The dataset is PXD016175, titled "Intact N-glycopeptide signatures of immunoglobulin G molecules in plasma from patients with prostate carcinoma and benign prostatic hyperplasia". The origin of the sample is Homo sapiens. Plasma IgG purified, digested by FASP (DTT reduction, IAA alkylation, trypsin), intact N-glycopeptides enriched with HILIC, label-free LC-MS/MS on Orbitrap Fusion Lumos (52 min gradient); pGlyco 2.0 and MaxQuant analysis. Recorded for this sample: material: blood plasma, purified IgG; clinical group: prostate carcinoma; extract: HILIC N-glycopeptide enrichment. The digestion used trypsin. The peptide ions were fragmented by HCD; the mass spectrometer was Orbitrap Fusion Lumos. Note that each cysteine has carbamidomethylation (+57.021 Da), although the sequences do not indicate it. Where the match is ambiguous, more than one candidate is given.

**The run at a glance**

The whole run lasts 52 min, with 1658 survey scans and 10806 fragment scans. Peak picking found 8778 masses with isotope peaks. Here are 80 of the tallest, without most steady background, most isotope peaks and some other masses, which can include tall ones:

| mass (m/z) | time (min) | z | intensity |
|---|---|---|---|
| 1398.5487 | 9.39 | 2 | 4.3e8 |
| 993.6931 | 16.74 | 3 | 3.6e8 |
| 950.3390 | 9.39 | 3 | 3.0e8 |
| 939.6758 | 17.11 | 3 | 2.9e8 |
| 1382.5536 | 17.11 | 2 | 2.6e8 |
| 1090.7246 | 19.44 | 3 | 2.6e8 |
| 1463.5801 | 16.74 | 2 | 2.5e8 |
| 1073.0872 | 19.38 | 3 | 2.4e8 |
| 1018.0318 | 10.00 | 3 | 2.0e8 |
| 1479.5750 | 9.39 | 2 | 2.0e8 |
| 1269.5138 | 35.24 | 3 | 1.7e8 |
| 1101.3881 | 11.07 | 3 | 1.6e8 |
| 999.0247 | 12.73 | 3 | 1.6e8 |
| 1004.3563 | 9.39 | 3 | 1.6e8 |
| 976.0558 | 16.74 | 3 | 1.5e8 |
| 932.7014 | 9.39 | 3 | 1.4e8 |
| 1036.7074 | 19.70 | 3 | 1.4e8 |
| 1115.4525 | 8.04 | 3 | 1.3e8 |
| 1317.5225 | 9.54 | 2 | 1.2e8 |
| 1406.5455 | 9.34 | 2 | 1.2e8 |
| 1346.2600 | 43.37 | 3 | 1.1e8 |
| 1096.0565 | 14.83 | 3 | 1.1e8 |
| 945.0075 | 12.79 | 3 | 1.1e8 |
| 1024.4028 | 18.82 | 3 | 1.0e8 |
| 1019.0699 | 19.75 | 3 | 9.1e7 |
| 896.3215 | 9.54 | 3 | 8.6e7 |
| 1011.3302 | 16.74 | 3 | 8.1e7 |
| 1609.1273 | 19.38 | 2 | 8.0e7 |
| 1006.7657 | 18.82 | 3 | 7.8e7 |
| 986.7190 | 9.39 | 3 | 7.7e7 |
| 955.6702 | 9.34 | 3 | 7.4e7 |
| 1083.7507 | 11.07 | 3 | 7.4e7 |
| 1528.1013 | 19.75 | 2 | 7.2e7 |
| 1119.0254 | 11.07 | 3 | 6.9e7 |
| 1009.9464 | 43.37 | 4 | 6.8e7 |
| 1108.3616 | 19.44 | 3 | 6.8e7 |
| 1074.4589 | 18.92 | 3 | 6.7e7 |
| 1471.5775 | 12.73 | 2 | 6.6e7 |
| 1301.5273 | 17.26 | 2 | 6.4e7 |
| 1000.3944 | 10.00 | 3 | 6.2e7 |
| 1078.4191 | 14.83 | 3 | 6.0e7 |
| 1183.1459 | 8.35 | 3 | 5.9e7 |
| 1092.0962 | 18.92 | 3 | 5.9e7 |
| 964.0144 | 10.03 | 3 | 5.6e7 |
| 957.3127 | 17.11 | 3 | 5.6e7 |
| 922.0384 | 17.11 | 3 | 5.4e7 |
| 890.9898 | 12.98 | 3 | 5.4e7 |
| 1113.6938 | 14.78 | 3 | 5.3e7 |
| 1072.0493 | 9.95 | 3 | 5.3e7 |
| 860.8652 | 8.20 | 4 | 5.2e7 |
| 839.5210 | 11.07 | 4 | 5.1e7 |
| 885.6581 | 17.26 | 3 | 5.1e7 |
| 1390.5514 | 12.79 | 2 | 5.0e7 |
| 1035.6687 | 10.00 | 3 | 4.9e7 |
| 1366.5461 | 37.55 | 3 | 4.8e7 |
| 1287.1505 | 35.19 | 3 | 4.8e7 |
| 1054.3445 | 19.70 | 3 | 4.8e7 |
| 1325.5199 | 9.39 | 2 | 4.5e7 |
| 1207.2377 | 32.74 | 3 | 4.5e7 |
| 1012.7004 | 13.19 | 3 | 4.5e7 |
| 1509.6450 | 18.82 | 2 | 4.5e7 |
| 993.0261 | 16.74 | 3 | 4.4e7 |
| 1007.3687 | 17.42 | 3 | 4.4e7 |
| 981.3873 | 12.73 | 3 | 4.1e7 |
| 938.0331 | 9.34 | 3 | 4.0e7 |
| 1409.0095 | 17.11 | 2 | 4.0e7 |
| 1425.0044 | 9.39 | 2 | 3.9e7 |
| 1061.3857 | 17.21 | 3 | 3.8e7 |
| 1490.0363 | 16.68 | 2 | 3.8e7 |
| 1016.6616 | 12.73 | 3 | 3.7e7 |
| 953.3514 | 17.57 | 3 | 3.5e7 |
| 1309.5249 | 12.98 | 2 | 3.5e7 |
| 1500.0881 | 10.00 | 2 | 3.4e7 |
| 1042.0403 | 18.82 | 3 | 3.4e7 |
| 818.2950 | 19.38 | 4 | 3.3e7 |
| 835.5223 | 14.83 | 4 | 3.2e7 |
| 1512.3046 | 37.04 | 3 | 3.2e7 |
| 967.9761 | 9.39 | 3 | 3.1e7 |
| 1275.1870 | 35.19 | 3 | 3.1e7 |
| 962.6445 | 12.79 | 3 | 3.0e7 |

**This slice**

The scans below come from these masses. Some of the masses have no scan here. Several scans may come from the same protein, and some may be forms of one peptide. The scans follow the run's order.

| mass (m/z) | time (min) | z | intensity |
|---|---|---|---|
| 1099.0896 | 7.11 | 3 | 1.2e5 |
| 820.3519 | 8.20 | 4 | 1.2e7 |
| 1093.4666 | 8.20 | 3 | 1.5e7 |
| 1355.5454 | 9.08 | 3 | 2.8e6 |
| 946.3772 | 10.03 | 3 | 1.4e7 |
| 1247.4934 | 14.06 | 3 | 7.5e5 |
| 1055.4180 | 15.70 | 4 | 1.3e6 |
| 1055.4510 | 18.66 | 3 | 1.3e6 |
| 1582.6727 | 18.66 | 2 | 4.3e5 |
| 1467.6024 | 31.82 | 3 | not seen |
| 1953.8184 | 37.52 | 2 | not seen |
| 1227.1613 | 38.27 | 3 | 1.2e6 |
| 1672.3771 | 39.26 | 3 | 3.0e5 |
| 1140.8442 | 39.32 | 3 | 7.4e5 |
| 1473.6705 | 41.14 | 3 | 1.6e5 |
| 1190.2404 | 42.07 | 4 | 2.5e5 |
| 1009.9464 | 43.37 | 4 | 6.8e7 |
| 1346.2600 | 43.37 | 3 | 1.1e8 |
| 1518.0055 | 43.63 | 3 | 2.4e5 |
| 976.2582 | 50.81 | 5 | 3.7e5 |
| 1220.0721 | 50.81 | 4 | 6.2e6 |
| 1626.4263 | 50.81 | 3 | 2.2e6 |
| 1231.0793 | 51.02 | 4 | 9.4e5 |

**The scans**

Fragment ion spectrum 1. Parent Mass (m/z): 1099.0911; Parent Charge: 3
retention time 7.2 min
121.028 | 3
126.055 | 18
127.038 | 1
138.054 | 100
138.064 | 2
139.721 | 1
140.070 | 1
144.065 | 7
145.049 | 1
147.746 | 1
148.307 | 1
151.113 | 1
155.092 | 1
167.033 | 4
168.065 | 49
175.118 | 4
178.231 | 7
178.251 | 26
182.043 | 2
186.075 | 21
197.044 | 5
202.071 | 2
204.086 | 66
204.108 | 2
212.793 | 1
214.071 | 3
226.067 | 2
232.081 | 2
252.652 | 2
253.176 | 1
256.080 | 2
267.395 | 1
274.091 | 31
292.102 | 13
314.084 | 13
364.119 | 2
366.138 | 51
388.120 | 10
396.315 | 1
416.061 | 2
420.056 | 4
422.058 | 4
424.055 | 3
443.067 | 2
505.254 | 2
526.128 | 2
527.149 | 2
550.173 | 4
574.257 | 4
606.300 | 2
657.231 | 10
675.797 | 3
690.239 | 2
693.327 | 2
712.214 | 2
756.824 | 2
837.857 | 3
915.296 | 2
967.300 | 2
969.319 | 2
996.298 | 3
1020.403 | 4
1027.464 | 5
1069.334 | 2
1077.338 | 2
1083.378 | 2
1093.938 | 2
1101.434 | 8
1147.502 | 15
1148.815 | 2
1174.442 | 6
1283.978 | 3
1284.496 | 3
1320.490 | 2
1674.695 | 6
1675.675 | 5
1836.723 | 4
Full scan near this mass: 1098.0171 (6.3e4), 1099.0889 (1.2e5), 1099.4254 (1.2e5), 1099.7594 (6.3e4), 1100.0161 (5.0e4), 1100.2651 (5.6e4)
Top hit: HNSTGCLR, glycosylated (about 2351 Da of glycan, composition uncertain) [probable, 90%]
Protein: Clusterin (CLU, P10909)
Peak labels: 138.054: HexNAc fragment; 144.065: HexNAc fragment; 168.065: HexNAc-2H2O; 175.118: y1; 186.075: HexNAc-H2O; 204.086: HexNAc; 274.091: NeuAc-H2O; 292.102: NeuAc; 366.138: HexHexNAc; 505.254: y4; 574.257: Y1++; 606.300: y5; 657.231: HexHexNAcNeuAc; 675.797: Y2++; 693.327: y6; 756.824: Y3++; 837.857: Y4++; 1147.502: Y1; 1674.695: Y4; 1836.723: Y5

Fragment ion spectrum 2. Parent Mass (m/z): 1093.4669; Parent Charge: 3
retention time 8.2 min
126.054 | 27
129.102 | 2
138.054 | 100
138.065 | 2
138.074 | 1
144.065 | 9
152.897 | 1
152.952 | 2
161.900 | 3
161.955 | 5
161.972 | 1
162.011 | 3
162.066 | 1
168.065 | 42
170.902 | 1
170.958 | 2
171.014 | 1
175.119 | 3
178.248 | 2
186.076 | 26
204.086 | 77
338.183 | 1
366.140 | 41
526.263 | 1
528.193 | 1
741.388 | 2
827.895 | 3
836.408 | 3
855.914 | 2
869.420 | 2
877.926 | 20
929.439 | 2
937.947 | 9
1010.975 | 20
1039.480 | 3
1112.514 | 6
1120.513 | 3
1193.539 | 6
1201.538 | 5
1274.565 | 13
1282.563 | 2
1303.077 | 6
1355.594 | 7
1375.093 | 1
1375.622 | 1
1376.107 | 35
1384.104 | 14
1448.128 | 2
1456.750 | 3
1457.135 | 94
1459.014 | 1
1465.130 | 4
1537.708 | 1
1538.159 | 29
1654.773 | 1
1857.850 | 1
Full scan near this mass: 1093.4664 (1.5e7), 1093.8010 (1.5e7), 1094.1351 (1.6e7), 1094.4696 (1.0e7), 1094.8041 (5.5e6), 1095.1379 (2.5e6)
Top hit: TKPREEQYN[+1606.5867]STYR [probable, 90%]
Protein: Immunoglobulin gamma-1 heavy chain (P0DOX5) (or a close relative)
Peak labels: 138.054: HexNAc fragment; 144.065: HexNAc fragment; 168.065: HexNAc-2H2O; 175.119: y1; 186.076: HexNAc-H2O; 204.086: HexNAc; 338.183: y2; 366.140: HexHexNAc; 526.263: y4; 528.193: Hex2HexNAc; 741.388: b6; 836.408: Y0++; 937.947: Y1++; 1010.975: Y1+Fuc++; 1039.480: Y2++; 1112.514: Y2+Fuc++; 1120.513: Y3++; 1201.538: Y4++; 1282.563: Y5++

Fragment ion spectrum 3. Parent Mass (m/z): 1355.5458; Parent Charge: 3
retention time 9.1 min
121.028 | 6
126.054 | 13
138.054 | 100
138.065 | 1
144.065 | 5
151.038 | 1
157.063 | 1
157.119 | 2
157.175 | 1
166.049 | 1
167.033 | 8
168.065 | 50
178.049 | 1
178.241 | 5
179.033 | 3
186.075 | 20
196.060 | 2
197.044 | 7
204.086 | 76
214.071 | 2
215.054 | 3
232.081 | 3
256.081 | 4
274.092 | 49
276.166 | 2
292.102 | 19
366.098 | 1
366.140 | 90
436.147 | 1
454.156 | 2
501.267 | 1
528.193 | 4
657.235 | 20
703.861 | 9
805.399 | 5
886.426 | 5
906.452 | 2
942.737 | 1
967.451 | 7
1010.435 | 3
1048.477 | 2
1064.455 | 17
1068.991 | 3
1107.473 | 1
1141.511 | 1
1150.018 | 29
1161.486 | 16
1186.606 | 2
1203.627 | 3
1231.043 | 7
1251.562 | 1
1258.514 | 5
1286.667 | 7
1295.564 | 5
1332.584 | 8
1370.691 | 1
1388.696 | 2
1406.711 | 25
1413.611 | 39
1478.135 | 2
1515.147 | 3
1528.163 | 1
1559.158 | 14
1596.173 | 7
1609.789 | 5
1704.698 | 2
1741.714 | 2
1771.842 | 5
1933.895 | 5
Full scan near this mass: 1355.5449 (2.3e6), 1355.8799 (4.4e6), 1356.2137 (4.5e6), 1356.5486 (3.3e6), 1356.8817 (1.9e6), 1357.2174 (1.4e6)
Top hit: KKEDALN[+2861.0001]ETR [probable, 90%]
Protein: Clusterin (CLU, P10909)
Peak labels: 138.054: HexNAc fragment; 144.065: HexNAc fragment; 168.065: HexNAc-2H2O; 186.075: HexNAc-H2O; 204.086: HexNAc; 274.092: NeuAc-H2O; 276.166: y2; 292.102: NeuAc; 366.140: HexHexNAc; 501.267: b4; 528.193: Hex2HexNAc; 657.235: HexHexNAcNeuAc; 703.861: Y1++; 805.399: Y2++; 886.426: Y3++; 967.451: Y4++; 1048.477: Y5++; 1203.627: Y0; 1406.711: Y1; 1609.789: Y2; 1771.842: Y3; 1933.895: Y4

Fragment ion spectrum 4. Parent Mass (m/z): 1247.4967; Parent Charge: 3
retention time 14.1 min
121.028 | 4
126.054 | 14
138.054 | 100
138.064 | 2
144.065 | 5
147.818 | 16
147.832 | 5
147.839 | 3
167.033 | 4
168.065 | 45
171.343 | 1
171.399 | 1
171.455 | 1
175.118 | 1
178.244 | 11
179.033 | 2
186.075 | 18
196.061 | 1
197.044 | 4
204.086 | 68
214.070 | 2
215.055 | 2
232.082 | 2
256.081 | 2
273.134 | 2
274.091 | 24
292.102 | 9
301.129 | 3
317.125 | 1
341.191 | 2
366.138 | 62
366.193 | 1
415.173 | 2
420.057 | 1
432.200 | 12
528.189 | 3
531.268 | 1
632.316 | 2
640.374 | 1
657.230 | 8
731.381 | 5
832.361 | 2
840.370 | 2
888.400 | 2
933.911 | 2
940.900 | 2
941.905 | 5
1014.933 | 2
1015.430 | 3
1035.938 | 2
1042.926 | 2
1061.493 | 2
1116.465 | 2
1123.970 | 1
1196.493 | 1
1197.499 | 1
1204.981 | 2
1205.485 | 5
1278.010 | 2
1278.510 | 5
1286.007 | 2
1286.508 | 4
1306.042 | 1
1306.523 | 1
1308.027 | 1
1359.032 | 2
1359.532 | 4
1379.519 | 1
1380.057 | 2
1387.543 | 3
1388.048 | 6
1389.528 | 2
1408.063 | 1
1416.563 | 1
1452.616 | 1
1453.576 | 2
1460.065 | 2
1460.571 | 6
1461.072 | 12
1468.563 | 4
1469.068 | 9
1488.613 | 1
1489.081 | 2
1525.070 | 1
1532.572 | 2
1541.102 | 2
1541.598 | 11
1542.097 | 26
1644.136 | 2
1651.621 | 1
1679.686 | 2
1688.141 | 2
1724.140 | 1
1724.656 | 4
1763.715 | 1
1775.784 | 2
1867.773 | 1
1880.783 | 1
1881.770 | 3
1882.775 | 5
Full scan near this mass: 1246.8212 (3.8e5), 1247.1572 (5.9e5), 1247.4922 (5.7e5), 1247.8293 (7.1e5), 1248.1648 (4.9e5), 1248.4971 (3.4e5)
Top hit: HYTN[+2075.7299]SSQDVTVPCR with an M+1 precursor [probable, 90%]
Protein: Immunoglobulin alpha-2 heavy chain (P0DOX2) (or a close relative)
Peak labels: 138.054: HexNAc fragment; 144.065: HexNAc fragment; 168.065: HexNAc-2H2O; 175.118: y1; 186.075: HexNAc-H2O; 204.086: HexNAc; 273.134: a2; 274.091: NeuAc-H2O; 292.102: NeuAc; 301.129: b2; 366.138: HexHexNAc; 366.193: y6++; 415.173: y3-NH3; 432.200: y3; 528.189: Hex2HexNAc; 531.268: y4; 632.316: y5; 657.230: HexHexNAcNeuAc; 731.381: y6; 933.911: Y1++; 1061.493: y9; 1116.465: b10-NH3; 1197.499: Y4++

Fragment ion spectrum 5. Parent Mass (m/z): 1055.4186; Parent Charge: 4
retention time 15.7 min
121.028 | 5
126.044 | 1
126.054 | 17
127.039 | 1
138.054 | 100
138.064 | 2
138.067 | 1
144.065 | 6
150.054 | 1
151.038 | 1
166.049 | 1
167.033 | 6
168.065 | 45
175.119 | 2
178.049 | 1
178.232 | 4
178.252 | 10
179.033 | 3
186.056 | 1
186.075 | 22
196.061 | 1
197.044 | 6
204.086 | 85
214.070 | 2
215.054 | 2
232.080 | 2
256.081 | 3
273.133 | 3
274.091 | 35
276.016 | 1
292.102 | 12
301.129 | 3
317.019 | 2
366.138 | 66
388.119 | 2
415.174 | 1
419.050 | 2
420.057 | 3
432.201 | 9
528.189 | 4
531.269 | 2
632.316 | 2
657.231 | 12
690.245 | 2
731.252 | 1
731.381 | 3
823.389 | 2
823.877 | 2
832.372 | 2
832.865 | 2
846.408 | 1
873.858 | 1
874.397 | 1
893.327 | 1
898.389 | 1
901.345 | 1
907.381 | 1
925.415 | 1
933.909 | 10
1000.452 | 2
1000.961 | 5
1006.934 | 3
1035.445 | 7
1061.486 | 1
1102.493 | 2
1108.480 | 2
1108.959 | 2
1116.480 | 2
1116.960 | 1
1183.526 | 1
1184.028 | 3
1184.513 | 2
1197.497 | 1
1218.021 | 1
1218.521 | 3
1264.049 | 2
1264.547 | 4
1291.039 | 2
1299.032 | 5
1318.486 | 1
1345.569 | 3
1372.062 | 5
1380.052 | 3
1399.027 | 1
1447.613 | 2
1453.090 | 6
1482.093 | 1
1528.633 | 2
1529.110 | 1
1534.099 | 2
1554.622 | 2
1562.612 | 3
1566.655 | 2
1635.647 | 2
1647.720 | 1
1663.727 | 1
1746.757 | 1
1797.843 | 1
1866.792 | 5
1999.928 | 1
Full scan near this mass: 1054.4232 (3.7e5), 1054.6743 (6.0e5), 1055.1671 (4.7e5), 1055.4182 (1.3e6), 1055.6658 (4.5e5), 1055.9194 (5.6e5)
Top hit: HYTN[+2553.9097]SSQDVTVPCR with an M+1 precursor [probable, 90%]
Protein: Immunoglobulin alpha-2 heavy chain (P0DOX2) (or a close relative)
Peak labels: 138.054: HexNAc fragment; 144.065: HexNAc fragment; 168.065: HexNAc-2H2O; 175.119: y1; 186.075: HexNAc-H2O; 204.086: HexNAc; 273.133: a2; 274.091: NeuAc-H2O; 292.102: NeuAc; 301.129: b2; 366.138: HexHexNAc; 415.174: y3-NH3; 432.201: y3; 528.189: Hex2HexNAc; 531.269: y4; 632.316: y5; 657.231: HexHexNAcNeuAc; 731.381: y6; 832.372: Y0++; 846.408: y7; 933.909: Y1++; 1006.934: Y1+Fuc++; 1035.445: Y2++; 1061.486: y9; 1108.480: Y2+Fuc++; 1197.497: Y4++; 1663.727: Y0

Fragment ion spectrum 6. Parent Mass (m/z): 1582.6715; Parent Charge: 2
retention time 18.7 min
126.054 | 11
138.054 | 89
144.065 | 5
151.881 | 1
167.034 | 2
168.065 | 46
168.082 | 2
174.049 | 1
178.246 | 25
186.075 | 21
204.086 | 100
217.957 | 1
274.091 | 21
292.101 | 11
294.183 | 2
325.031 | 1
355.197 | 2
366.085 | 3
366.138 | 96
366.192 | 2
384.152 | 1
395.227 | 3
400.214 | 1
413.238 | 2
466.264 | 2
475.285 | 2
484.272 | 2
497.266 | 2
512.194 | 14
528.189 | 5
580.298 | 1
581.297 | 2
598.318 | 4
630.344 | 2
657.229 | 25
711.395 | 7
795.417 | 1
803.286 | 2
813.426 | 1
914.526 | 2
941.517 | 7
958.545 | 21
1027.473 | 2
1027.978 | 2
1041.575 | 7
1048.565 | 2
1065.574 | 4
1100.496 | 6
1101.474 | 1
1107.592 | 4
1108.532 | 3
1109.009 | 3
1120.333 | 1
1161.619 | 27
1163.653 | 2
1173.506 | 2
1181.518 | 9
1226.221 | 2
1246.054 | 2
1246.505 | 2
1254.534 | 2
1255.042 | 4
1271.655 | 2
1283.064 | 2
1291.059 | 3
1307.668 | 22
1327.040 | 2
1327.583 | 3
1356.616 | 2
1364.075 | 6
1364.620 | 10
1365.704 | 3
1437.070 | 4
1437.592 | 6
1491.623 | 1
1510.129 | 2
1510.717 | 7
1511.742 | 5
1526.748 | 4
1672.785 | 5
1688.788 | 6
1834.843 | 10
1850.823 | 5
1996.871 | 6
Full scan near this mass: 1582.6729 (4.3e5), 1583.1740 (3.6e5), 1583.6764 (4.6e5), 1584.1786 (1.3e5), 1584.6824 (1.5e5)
Top hit: TPLTANITK carrying about 2206 Da of N-glycan of unsettled composition [probable, 90%]
Protein: Immunoglobulin alpha-2 heavy chain (P0DOX2) (or a close relative)
Peak labels: 138.054: HexNAc fragment; 144.065: HexNAc fragment; 168.065: HexNAc-2H2O; 186.075: HexNAc-H2O; 204.086: HexNAc; 274.091: NeuAc-H2O; 292.101: NeuAc; 294.183: b3-H2O; 366.138: HexHexNAc; 395.227: b4-H2O; 400.214: internal LTAN; 413.238: b4; 466.264: b5-H2O; 475.285: y4; 484.272: b5; 497.266: internal PLTAN; 512.194: HexHexNAcFuc; 528.189: Hex2HexNAc; 580.298: b6-H2O; 581.297: b6-NH3; 598.318: b6; 630.344: y6-NH3; 657.229: HexHexNAcNeuAc; 711.395: b7; 795.417: b8-NH3; 958.545: Y0; 1161.619: Y1; 1526.748: Y3

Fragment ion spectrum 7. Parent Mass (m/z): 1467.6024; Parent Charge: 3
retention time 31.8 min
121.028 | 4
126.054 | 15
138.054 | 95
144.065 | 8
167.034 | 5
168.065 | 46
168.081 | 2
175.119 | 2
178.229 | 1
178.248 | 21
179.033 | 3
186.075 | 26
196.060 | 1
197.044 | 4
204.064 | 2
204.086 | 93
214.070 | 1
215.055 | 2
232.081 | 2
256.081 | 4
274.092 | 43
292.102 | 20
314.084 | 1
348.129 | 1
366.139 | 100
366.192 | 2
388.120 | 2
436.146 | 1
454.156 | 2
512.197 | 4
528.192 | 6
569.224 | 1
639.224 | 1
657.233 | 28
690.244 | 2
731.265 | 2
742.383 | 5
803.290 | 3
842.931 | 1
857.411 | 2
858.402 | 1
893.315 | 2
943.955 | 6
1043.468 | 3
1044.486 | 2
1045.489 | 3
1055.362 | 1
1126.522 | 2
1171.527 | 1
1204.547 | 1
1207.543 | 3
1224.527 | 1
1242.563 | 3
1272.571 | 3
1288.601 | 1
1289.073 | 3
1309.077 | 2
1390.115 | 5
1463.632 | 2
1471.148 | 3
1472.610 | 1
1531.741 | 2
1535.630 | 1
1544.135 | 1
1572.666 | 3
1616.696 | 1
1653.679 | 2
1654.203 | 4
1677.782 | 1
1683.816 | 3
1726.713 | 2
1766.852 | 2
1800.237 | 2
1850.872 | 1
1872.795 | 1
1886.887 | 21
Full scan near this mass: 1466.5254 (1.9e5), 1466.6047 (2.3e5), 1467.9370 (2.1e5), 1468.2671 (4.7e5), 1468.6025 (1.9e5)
Top hit: LAN[+2715.9626]LTQGEDQYYLR with an M+1 precursor [probable, 90%]
Protein: Clusterin (CLU, P10909)
Peak labels: 138.054: HexNAc fragment; 144.065: HexNAc fragment; 168.065: HexNAc-2H2O; 175.119: y1; 186.075: HexNAc-H2O; 204.086: HexNAc; 274.092: NeuAc-H2O; 292.102: NeuAc; 366.139: HexHexNAc; 512.197: HexHexNAcFuc; 528.192: Hex2HexNAc; 657.233: HexHexNAcNeuAc; 742.383: y5; 857.411: y6; 943.955: Y1++; 1043.468: y8; 1045.489: Y2++; 1126.522: Y3++; 1171.527: y9; 1207.543: Y4++; 1272.571: y10; 1683.816: Y0; 1886.887: Y1

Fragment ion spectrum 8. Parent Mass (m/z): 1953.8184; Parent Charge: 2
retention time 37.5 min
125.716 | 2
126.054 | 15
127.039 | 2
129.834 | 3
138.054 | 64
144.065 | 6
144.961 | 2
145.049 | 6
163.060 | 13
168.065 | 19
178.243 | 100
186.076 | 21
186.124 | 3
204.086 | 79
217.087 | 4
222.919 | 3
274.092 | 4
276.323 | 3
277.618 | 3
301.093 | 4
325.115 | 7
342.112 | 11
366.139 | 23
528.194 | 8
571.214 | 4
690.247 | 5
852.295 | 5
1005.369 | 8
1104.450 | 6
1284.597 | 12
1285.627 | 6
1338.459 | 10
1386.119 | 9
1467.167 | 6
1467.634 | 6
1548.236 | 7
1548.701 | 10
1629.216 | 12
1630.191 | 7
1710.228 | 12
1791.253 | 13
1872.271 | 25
Top hit: no reliable match

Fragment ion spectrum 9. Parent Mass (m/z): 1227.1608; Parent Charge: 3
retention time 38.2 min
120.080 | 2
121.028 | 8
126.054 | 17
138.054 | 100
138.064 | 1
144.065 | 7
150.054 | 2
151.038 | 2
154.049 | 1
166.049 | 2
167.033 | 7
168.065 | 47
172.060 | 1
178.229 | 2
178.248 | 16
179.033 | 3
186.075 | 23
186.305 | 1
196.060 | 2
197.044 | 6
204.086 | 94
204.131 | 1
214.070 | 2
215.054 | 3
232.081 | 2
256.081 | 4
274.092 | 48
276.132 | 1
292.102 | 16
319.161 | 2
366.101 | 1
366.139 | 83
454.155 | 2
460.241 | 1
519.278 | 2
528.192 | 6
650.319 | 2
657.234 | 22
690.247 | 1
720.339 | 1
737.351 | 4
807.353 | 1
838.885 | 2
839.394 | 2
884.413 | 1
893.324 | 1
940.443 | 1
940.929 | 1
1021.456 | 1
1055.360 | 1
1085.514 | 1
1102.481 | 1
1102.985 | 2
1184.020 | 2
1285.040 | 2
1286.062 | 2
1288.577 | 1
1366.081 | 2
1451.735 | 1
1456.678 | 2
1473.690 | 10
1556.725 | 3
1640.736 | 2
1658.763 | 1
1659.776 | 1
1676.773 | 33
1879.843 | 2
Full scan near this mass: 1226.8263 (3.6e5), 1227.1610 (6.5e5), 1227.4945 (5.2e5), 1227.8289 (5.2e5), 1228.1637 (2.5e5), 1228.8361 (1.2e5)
Top hit: GAFISN[+2204.7724]FSMTVDGK with an M+1 precursor [probable, 90%]
Protein: Inter-alpha-trypsin inhibitor heavy chain H2 (ITIH2, P19823)
Peak labels: 120.080: Imm-F; 138.054: HexNAc fragment; 144.065: HexNAc fragment; 168.065: HexNAc-2H2O; 186.075: HexNAc-H2O; 204.086: HexNAc; 204.131: y2; 274.092: NeuAc-H2O; 276.132: b3; 292.102: NeuAc; 319.161: y3; 366.139: HexHexNAc; 519.278: y5; 528.192: Hex2HexNAc; 650.319: y6; 657.234: HexHexNAcNeuAc; 720.339: b7-NH3; 737.351: b7; 807.353: b8-NH3; 838.885: Y1++; 839.394: Y1++ 13C; 884.413: y8; 940.443: Y2++; 1021.456: Y3++; 1085.514: y10; 1102.481: Y4++; 1102.985: Y4++ 13C; 1473.690: Y0; 1676.773: Y1; 1879.843: Y2

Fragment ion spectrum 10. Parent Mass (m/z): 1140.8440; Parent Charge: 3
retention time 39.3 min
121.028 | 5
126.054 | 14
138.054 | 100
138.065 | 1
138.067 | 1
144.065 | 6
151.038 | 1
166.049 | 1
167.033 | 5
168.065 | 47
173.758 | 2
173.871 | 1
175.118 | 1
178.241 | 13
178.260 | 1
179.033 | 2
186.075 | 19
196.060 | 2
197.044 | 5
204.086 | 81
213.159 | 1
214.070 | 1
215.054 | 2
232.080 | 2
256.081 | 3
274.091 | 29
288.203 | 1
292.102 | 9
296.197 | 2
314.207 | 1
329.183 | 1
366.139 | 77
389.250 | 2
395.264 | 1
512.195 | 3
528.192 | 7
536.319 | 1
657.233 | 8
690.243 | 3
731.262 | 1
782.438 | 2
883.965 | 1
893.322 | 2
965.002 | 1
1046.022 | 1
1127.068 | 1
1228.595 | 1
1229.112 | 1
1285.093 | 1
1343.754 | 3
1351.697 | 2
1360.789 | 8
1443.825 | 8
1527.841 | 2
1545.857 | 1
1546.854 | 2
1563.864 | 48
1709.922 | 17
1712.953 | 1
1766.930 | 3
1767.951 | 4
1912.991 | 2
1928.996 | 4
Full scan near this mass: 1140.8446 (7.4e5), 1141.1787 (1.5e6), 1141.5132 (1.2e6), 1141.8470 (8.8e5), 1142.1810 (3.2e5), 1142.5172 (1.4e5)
Top hit: VITVQVAN[+2059.7349]FTLR [probable, 90%]
Protein: IgGFc-binding protein (FCGBP, Q9Y6R7)
Peak labels: 138.054: HexNAc fragment; 144.065: HexNAc fragment; 168.065: HexNAc-2H2O; 175.118: y1; 186.075: HexNAc-H2O; 204.086: HexNAc; 213.159: b2; 274.091: NeuAc-H2O; 288.203: y2; 292.102: NeuAc; 296.197: b3-H2O; 314.207: b3; 329.183: internal TVQ; 366.139: HexHexNAc; 389.250: y3; 395.264: b4-H2O; 512.195: HexHexNAcFuc; 528.192: Hex2HexNAc; 536.319: y4; 657.233: HexHexNAcNeuAc; 782.438: Y1++; 965.002: Y3++; 1046.022: Y4++; 1127.068: Y5++; 1360.789: Y0; 1563.864: Y1; 1709.922: Y1+Fuc; 1912.991: Y2+Fuc; 1928.996: Y3

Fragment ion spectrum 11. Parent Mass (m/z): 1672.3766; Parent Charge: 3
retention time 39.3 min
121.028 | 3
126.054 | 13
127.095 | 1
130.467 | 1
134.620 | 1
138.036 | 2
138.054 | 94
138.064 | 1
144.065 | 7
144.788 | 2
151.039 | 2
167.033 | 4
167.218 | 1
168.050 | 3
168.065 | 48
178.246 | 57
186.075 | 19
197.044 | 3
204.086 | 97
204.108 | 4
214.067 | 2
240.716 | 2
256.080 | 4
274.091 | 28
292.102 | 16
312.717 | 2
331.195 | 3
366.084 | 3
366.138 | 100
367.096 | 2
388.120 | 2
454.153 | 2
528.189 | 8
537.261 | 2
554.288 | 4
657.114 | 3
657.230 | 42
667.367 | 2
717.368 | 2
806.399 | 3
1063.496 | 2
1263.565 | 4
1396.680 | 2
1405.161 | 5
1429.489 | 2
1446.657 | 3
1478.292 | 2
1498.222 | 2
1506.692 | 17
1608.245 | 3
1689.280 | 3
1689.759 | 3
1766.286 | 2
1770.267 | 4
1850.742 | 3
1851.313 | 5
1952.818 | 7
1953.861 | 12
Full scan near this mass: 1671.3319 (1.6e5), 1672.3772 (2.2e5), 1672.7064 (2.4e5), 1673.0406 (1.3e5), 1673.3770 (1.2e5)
Top hit: LPTQN[+2204.7724]ITFQTESSVAEQEAEFQSPK with an M+1 precursor [probable, 90%]
Protein: Inter-alpha-trypsin inhibitor heavy chain H4 (ITIH4, Q14624)
Peak labels: 138.054: HexNAc fragment; 144.065: HexNAc fragment; 168.065: HexNAc-2H2O; 186.075: HexNAc-H2O; 204.086: HexNAc; 274.091: NeuAc-H2O; 292.102: NeuAc; 331.195: y3; 366.138: HexHexNAc; 528.189: Hex2HexNAc; 537.261: b5-NH3; 554.288: b5; 657.230: HexHexNAcNeuAc; 667.367: b6; 806.399: y7; 1063.496: y9; 1263.565: y11; 1405.161: Y0++; 1506.692: Y1++; 1608.245: Y2++; 1689.280: Y3++; 1851.313: Y5++

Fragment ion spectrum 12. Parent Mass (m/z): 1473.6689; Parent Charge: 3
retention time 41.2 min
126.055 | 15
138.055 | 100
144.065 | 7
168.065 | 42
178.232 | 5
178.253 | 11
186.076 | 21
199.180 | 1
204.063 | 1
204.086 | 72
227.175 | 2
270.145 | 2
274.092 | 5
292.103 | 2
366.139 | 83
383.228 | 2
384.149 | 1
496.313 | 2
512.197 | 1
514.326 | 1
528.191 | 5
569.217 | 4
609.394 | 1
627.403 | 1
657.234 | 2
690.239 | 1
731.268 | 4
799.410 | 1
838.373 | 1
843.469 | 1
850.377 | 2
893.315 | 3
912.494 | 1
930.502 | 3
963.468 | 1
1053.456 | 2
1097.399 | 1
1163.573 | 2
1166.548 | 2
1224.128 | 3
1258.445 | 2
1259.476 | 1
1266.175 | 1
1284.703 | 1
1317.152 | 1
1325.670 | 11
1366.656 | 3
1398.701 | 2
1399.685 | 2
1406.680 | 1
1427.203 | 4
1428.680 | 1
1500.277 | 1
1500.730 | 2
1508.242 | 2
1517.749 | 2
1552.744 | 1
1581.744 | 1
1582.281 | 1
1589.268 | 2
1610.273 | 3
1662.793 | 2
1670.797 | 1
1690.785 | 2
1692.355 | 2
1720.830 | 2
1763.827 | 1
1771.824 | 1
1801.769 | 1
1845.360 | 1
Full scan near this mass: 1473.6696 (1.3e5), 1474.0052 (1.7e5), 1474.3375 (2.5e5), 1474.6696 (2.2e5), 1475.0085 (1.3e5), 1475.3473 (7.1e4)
Top hit: LLISSLSESPASVSILSQADNTSK plus an N-glycan near 1972 Da; its composition is open [probable, 90%]
Protein: IgGFc-binding protein (FCGBP, Q9Y6R7)
Peak labels: 138.055: HexNAc fragment; 144.065: HexNAc fragment; 168.065: HexNAc-2H2O; 186.076: HexNAc-H2O; 199.180: a2; 204.086: HexNAc; 227.175: b2; 366.139: HexHexNAc; 496.313: b5-H2O; 512.197: HexHexNAcFuc; 514.326: b5; 528.191: Hex2HexNAc; 609.394: b6-H2O; 627.403: b6; 843.469: b8; 850.377: y8; 912.494: b9-H2O; 930.502: b9; 963.468: y9; 1163.573: y11; 1224.128: Y0++; 1284.703: b13; 1325.670: Y1++; 1398.701: Y1+Fuc++; 1427.203: Y2++; 1500.277: Y2+Fuc++; 1500.730: y15-NH3; 1508.242: Y3++; 1589.268: Y4++

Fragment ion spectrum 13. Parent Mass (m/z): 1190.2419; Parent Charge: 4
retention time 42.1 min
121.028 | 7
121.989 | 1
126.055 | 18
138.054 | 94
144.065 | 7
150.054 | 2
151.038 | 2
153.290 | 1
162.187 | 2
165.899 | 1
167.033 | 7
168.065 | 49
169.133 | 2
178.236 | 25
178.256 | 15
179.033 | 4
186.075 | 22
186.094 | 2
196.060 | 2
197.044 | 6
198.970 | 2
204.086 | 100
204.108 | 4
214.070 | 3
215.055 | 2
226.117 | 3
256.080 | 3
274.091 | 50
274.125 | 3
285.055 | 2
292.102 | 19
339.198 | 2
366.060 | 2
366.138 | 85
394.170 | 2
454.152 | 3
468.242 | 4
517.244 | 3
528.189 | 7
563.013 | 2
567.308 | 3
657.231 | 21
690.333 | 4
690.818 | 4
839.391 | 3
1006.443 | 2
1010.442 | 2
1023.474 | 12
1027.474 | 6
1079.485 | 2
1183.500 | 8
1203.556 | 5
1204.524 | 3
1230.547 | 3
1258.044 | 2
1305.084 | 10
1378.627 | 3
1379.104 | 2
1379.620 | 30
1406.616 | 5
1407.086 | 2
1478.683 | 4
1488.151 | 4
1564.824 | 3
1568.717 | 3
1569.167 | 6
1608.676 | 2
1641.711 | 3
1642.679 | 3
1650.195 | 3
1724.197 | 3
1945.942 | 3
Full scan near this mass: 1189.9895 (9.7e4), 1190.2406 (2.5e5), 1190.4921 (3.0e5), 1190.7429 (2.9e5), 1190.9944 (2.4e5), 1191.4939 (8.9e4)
Top hit: NVSCPQLEVPVCPSGFQLSCK, glycosylated (about 2352 Da of glycan, composition uncertain) [probable, 90%]
Protein: von Willebrand factor (VWF, P04275)
Peak labels: 138.054: HexNAc fragment; 144.065: HexNAc fragment; 168.065: HexNAc-2H2O; 186.075: HexNAc-H2O; 204.086: HexNAc; 226.117: internal PQ; 274.091: NeuAc-H2O; 292.102: NeuAc; 339.198: internal PQL; 366.138: HexHexNAc; 394.170: y3; 528.189: Hex2HexNAc; 567.308: internal PQLEV; 657.231: HexHexNAcNeuAc; 839.391: y7; 1010.442: b9-NH3; 1023.474: y9; 1027.474: b9; 1183.500: y10; 1203.556: Y0++; 1305.084: Y1++; 1379.620: y12; 1945.942: y17

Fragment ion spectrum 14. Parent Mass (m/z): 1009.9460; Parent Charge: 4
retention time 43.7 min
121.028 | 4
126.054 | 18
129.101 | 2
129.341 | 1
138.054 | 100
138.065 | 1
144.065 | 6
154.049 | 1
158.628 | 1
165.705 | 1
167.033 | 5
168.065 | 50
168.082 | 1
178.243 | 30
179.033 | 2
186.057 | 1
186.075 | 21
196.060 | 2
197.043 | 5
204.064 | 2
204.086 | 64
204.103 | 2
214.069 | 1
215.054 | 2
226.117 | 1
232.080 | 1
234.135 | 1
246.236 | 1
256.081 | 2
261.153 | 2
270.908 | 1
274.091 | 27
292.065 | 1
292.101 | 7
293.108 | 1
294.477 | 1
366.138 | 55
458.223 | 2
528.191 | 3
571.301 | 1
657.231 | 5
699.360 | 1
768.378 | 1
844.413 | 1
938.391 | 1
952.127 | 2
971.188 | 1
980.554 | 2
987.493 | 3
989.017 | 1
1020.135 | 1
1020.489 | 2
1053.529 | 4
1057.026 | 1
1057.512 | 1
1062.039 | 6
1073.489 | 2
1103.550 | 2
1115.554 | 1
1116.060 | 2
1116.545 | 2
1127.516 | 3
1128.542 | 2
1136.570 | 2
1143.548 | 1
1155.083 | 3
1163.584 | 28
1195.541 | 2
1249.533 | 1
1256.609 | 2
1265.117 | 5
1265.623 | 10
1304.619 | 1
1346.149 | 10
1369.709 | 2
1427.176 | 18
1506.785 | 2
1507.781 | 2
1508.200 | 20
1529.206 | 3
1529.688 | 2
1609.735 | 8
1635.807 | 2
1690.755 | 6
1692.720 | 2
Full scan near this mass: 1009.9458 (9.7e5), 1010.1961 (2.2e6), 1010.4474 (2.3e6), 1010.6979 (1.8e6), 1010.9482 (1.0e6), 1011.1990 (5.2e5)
Top hit: VDKDLQSLEDILHQVEN[+1913.6770]K [probable, 90%]
Protein: Fibrinogen gamma chain (FGG, P02679)
Peak labels: 129.101: y1-H2O; 138.054: HexNAc fragment; 144.065: HexNAc fragment; 168.065: HexNAc-2H2O; 186.075: HexNAc-H2O; 204.086: HexNAc; 261.153: y2; 274.091: NeuAc-H2O; 292.101: NeuAc; 366.138: HexHexNAc; 458.223: b4; 528.191: Hex2HexNAc; 571.301: b5; 657.231: HexHexNAcNeuAc; 699.360: b6; 768.378: b7-H2O; 980.554: y8; 989.017: b17++; 1062.039: Y0++; 1115.554: a10; 1143.548: b10; 1163.584: Y1++; 1265.117: Y2++; 1265.623: Y2++ 13C; 1346.149: Y3++; 1369.709: b12; 1427.176: Y4++; 1506.785: b13; 1507.781: b13 13C; 1508.200: Y5++

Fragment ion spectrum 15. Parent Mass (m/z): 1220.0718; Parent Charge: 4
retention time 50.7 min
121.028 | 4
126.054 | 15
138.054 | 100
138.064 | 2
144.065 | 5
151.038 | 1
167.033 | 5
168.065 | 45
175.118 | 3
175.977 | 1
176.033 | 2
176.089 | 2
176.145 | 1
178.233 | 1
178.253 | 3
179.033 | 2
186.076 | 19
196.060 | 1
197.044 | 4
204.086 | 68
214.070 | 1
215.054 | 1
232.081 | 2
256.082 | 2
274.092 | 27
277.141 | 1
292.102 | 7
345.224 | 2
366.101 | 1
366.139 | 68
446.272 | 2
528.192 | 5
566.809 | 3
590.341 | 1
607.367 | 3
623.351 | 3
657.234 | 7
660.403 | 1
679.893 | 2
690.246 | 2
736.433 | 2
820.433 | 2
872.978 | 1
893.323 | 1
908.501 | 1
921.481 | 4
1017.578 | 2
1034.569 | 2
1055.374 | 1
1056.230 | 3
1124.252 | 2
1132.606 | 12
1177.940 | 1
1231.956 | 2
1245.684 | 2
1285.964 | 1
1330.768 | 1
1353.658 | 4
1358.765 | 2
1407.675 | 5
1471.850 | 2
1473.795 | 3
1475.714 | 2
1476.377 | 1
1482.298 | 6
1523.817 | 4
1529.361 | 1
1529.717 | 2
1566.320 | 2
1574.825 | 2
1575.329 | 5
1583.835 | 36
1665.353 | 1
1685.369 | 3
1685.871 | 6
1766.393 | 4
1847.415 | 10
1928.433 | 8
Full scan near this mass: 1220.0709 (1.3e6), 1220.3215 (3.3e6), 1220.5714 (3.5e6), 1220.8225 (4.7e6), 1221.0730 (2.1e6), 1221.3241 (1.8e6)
Top hit: LSLHRPALEDLLLGSEAN[+1913.6770]LTCTLTGLR [probable, 90%]
Protein: Immunoglobulin heavy constant alpha 1 (IGHA1, P01876) (or a close relative)
Peak labels: 138.054: HexNAc fragment; 144.065: HexNAc fragment; 168.065: HexNAc-2H2O; 175.118: y1; 186.076: HexNAc-H2O; 204.086: HexNAc; 274.092: NeuAc-H2O; 292.102: NeuAc; 345.224: y3; 366.139: HexHexNAc; 446.272: y4; 528.192: Hex2HexNAc; 566.809: b10++; 590.341: b5-NH3; 607.367: b5; 623.351: b11++; 657.234: HexHexNAcNeuAc; 660.403: y6; 679.893: b12++; 736.433: b13++; 820.433: y7; 872.978: b16++; 908.501: b17++; 921.481: y8; 1017.578: b9; 1034.569: y9; 1056.230: Y1+++; 1132.606: b10; 1177.940: Y3+++; 1231.956: Y4+++; 1245.684: b11; 1285.964: Y5+++; 1358.765: b12; 1471.850: b13; 1475.714: y14-NH3; 1482.298: Y0++; 1583.835: Y1++; 1685.369: Y2++; 1685.871: Y2++ 13C; 1766.393: Y3++; 1847.415: Y4++

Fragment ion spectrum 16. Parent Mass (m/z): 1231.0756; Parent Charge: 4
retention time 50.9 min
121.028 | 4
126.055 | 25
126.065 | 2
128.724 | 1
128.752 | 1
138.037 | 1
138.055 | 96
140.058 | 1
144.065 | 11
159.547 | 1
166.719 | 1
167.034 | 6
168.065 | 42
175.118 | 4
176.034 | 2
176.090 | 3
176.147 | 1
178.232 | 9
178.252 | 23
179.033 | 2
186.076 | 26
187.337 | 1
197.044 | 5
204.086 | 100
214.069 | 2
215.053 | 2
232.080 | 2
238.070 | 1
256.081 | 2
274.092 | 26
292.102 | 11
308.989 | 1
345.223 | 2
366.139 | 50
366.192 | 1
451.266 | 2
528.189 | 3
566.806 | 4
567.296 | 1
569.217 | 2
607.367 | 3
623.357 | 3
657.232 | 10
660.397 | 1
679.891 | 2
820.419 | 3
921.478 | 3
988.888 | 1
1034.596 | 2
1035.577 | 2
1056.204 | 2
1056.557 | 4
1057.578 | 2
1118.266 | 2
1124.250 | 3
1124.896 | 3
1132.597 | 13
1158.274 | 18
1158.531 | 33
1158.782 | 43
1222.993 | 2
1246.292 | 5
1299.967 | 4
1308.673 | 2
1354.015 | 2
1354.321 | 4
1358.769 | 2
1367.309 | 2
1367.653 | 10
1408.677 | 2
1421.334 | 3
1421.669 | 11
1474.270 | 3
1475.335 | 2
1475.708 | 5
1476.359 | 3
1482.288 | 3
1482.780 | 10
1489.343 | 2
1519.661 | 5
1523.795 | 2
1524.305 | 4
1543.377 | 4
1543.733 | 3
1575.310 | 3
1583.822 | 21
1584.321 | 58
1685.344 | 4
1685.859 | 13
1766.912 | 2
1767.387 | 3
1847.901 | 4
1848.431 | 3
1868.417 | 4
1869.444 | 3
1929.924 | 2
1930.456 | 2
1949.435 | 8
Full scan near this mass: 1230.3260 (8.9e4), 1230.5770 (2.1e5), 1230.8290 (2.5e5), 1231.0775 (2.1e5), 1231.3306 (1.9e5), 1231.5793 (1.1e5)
Top hit: LSLHRPALEDLLLGSEANLTCTLTGLR, glycosylated (about 1956 Da of glycan, composition uncertain), taking the precursor as the M+2 isotope peak [probable, 90%]
Protein: Immunoglobulin heavy constant alpha 1 (IGHA1, P01876) (or a close relative)
Peak labels: 138.055: HexNAc fragment; 144.065: HexNAc fragment; 168.065: HexNAc-2H2O; 175.118: y1; 186.076: HexNAc-H2O; 204.086: HexNAc; 345.223: y3; 366.139: HexHexNAc; 451.266: b4; 528.189: Hex2HexNAc; 566.806: b10++; 607.367: b5; 623.357: b11++; 660.397: y6; 679.891: b12++; 820.419: y7; 921.478: y8; 1132.597: b10; 1358.769: b12; 1475.708: y14-NH3; 1482.288: Y0++; 1482.780: Y0++ 13C; 1583.822: Y1++; 1584.321: Y1++ 13C

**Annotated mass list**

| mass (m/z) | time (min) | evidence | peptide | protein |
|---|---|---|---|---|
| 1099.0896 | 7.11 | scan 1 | HNSTGCLR plus an N-glycan near 2351 Da; its composition is open | CLU |
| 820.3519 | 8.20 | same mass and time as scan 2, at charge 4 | TKPREEQYN[+1606.5867]STYR | Immunoglobulin gamma-1 heavy chain (P0DOX5) (or a close relative) |
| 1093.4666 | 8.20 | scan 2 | TKPREEQYN[+1606.5867]STYR | Immunoglobulin gamma-1 heavy chain (P0DOX5) (or a close relative) |
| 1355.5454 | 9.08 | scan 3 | KKEDALN[+2861.0001]ETR | CLU |
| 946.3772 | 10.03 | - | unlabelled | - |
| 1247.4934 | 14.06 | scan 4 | HYTN[+2075.7299]SSQDVTVPCR with an M+1 precursor | Immunoglobulin alpha-2 heavy chain (P0DOX2) (or a close relative) |
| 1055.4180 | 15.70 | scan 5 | HYTN[+2553.9097]SSQDVTVPCR with an M+1 precursor | Immunoglobulin alpha-2 heavy chain (P0DOX2) (or a close relative) |
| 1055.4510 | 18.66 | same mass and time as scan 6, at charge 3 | TPLTANITK plus an N-glycan near 2206 Da; its composition is open | Immunoglobulin alpha-2 heavy chain (P0DOX2) (or a close relative) |
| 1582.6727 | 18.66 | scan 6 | TPLTANITK with an N-glycan of about 2206 Da, composition not settled | Immunoglobulin alpha-2 heavy chain (P0DOX2) (or a close relative) |
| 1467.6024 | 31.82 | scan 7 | LAN[+2715.9626]LTQGEDQYYLR with an M+1 precursor | CLU |
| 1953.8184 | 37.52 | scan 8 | unlabelled | - |
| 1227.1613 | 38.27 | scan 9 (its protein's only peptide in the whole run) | GAFISN[+2204.7724]FSMTVDGK with an M+1 precursor | ITIH2 (rests on one peptide) |
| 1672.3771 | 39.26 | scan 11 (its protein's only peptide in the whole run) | LPTQN[+2204.7724]ITFQTESSVAEQEAEFQSPK with an M+1 precursor | ITIH4 (rests on one peptide) |
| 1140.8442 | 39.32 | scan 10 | VITVQVAN[+2059.7349]FTLR | FCGBP |
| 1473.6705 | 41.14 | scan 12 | LLISSLSESPASVSILSQADNTSK with an N-glycan of about 1972 Da, composition not settled | FCGBP |
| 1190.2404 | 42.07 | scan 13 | NVSCPQLEVPVCPSGFQLSCK plus an N-glycan near 2352 Da; its composition is open | VWF |
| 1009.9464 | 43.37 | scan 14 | VDKDLQSLEDILHQVEN[+1913.6770]K | FGG |
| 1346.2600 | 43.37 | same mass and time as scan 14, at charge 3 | VDKDLQSLEDILHQVEN[+1913.6770]K | FGG |
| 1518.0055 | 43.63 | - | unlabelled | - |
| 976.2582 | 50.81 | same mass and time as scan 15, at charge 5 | LSLHRPALEDLLLGSEAN[+1913.6770]LTCTLTGLR | IGHA1 (or a close relative) |
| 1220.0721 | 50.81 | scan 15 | LSLHRPALEDLLLGSEAN[+1913.6770]LTCTLTGLR | IGHA1 (or a close relative) |
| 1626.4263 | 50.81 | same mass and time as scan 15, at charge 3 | LSLHRPALEDLLLGSEAN[+1913.6770]LTCTLTGLR | IGHA1 (or a close relative) |
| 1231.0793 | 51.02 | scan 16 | LSLHRPALEDLLLGSEANLTCTLTGLR with an N-glycan of about 1956 Da, composition not settled, taking the precursor as the M+2 isotope peak | IGHA1 (or a close relative) |

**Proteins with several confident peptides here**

- Scans 1, 3 and 7: 3 peptides of Clusterin (CLU, P10909). These scans cover residues 80-89, 290-297 and 372-385 of its 449 residues.
- Scans 4, 5 and 6: 2 peptides of Immunoglobulin alpha-2 heavy chain (P0DOX2). These scans cover residues 204-217 and 315-323 of its 455 residues. Each could also come from a close relative.
- Scans 10 and 12: 2 peptides of IgGFc-binding protein (FCGBP, Q9Y6R7). These scans cover residues 55-78 and 1310-1321 of its 5405 residues.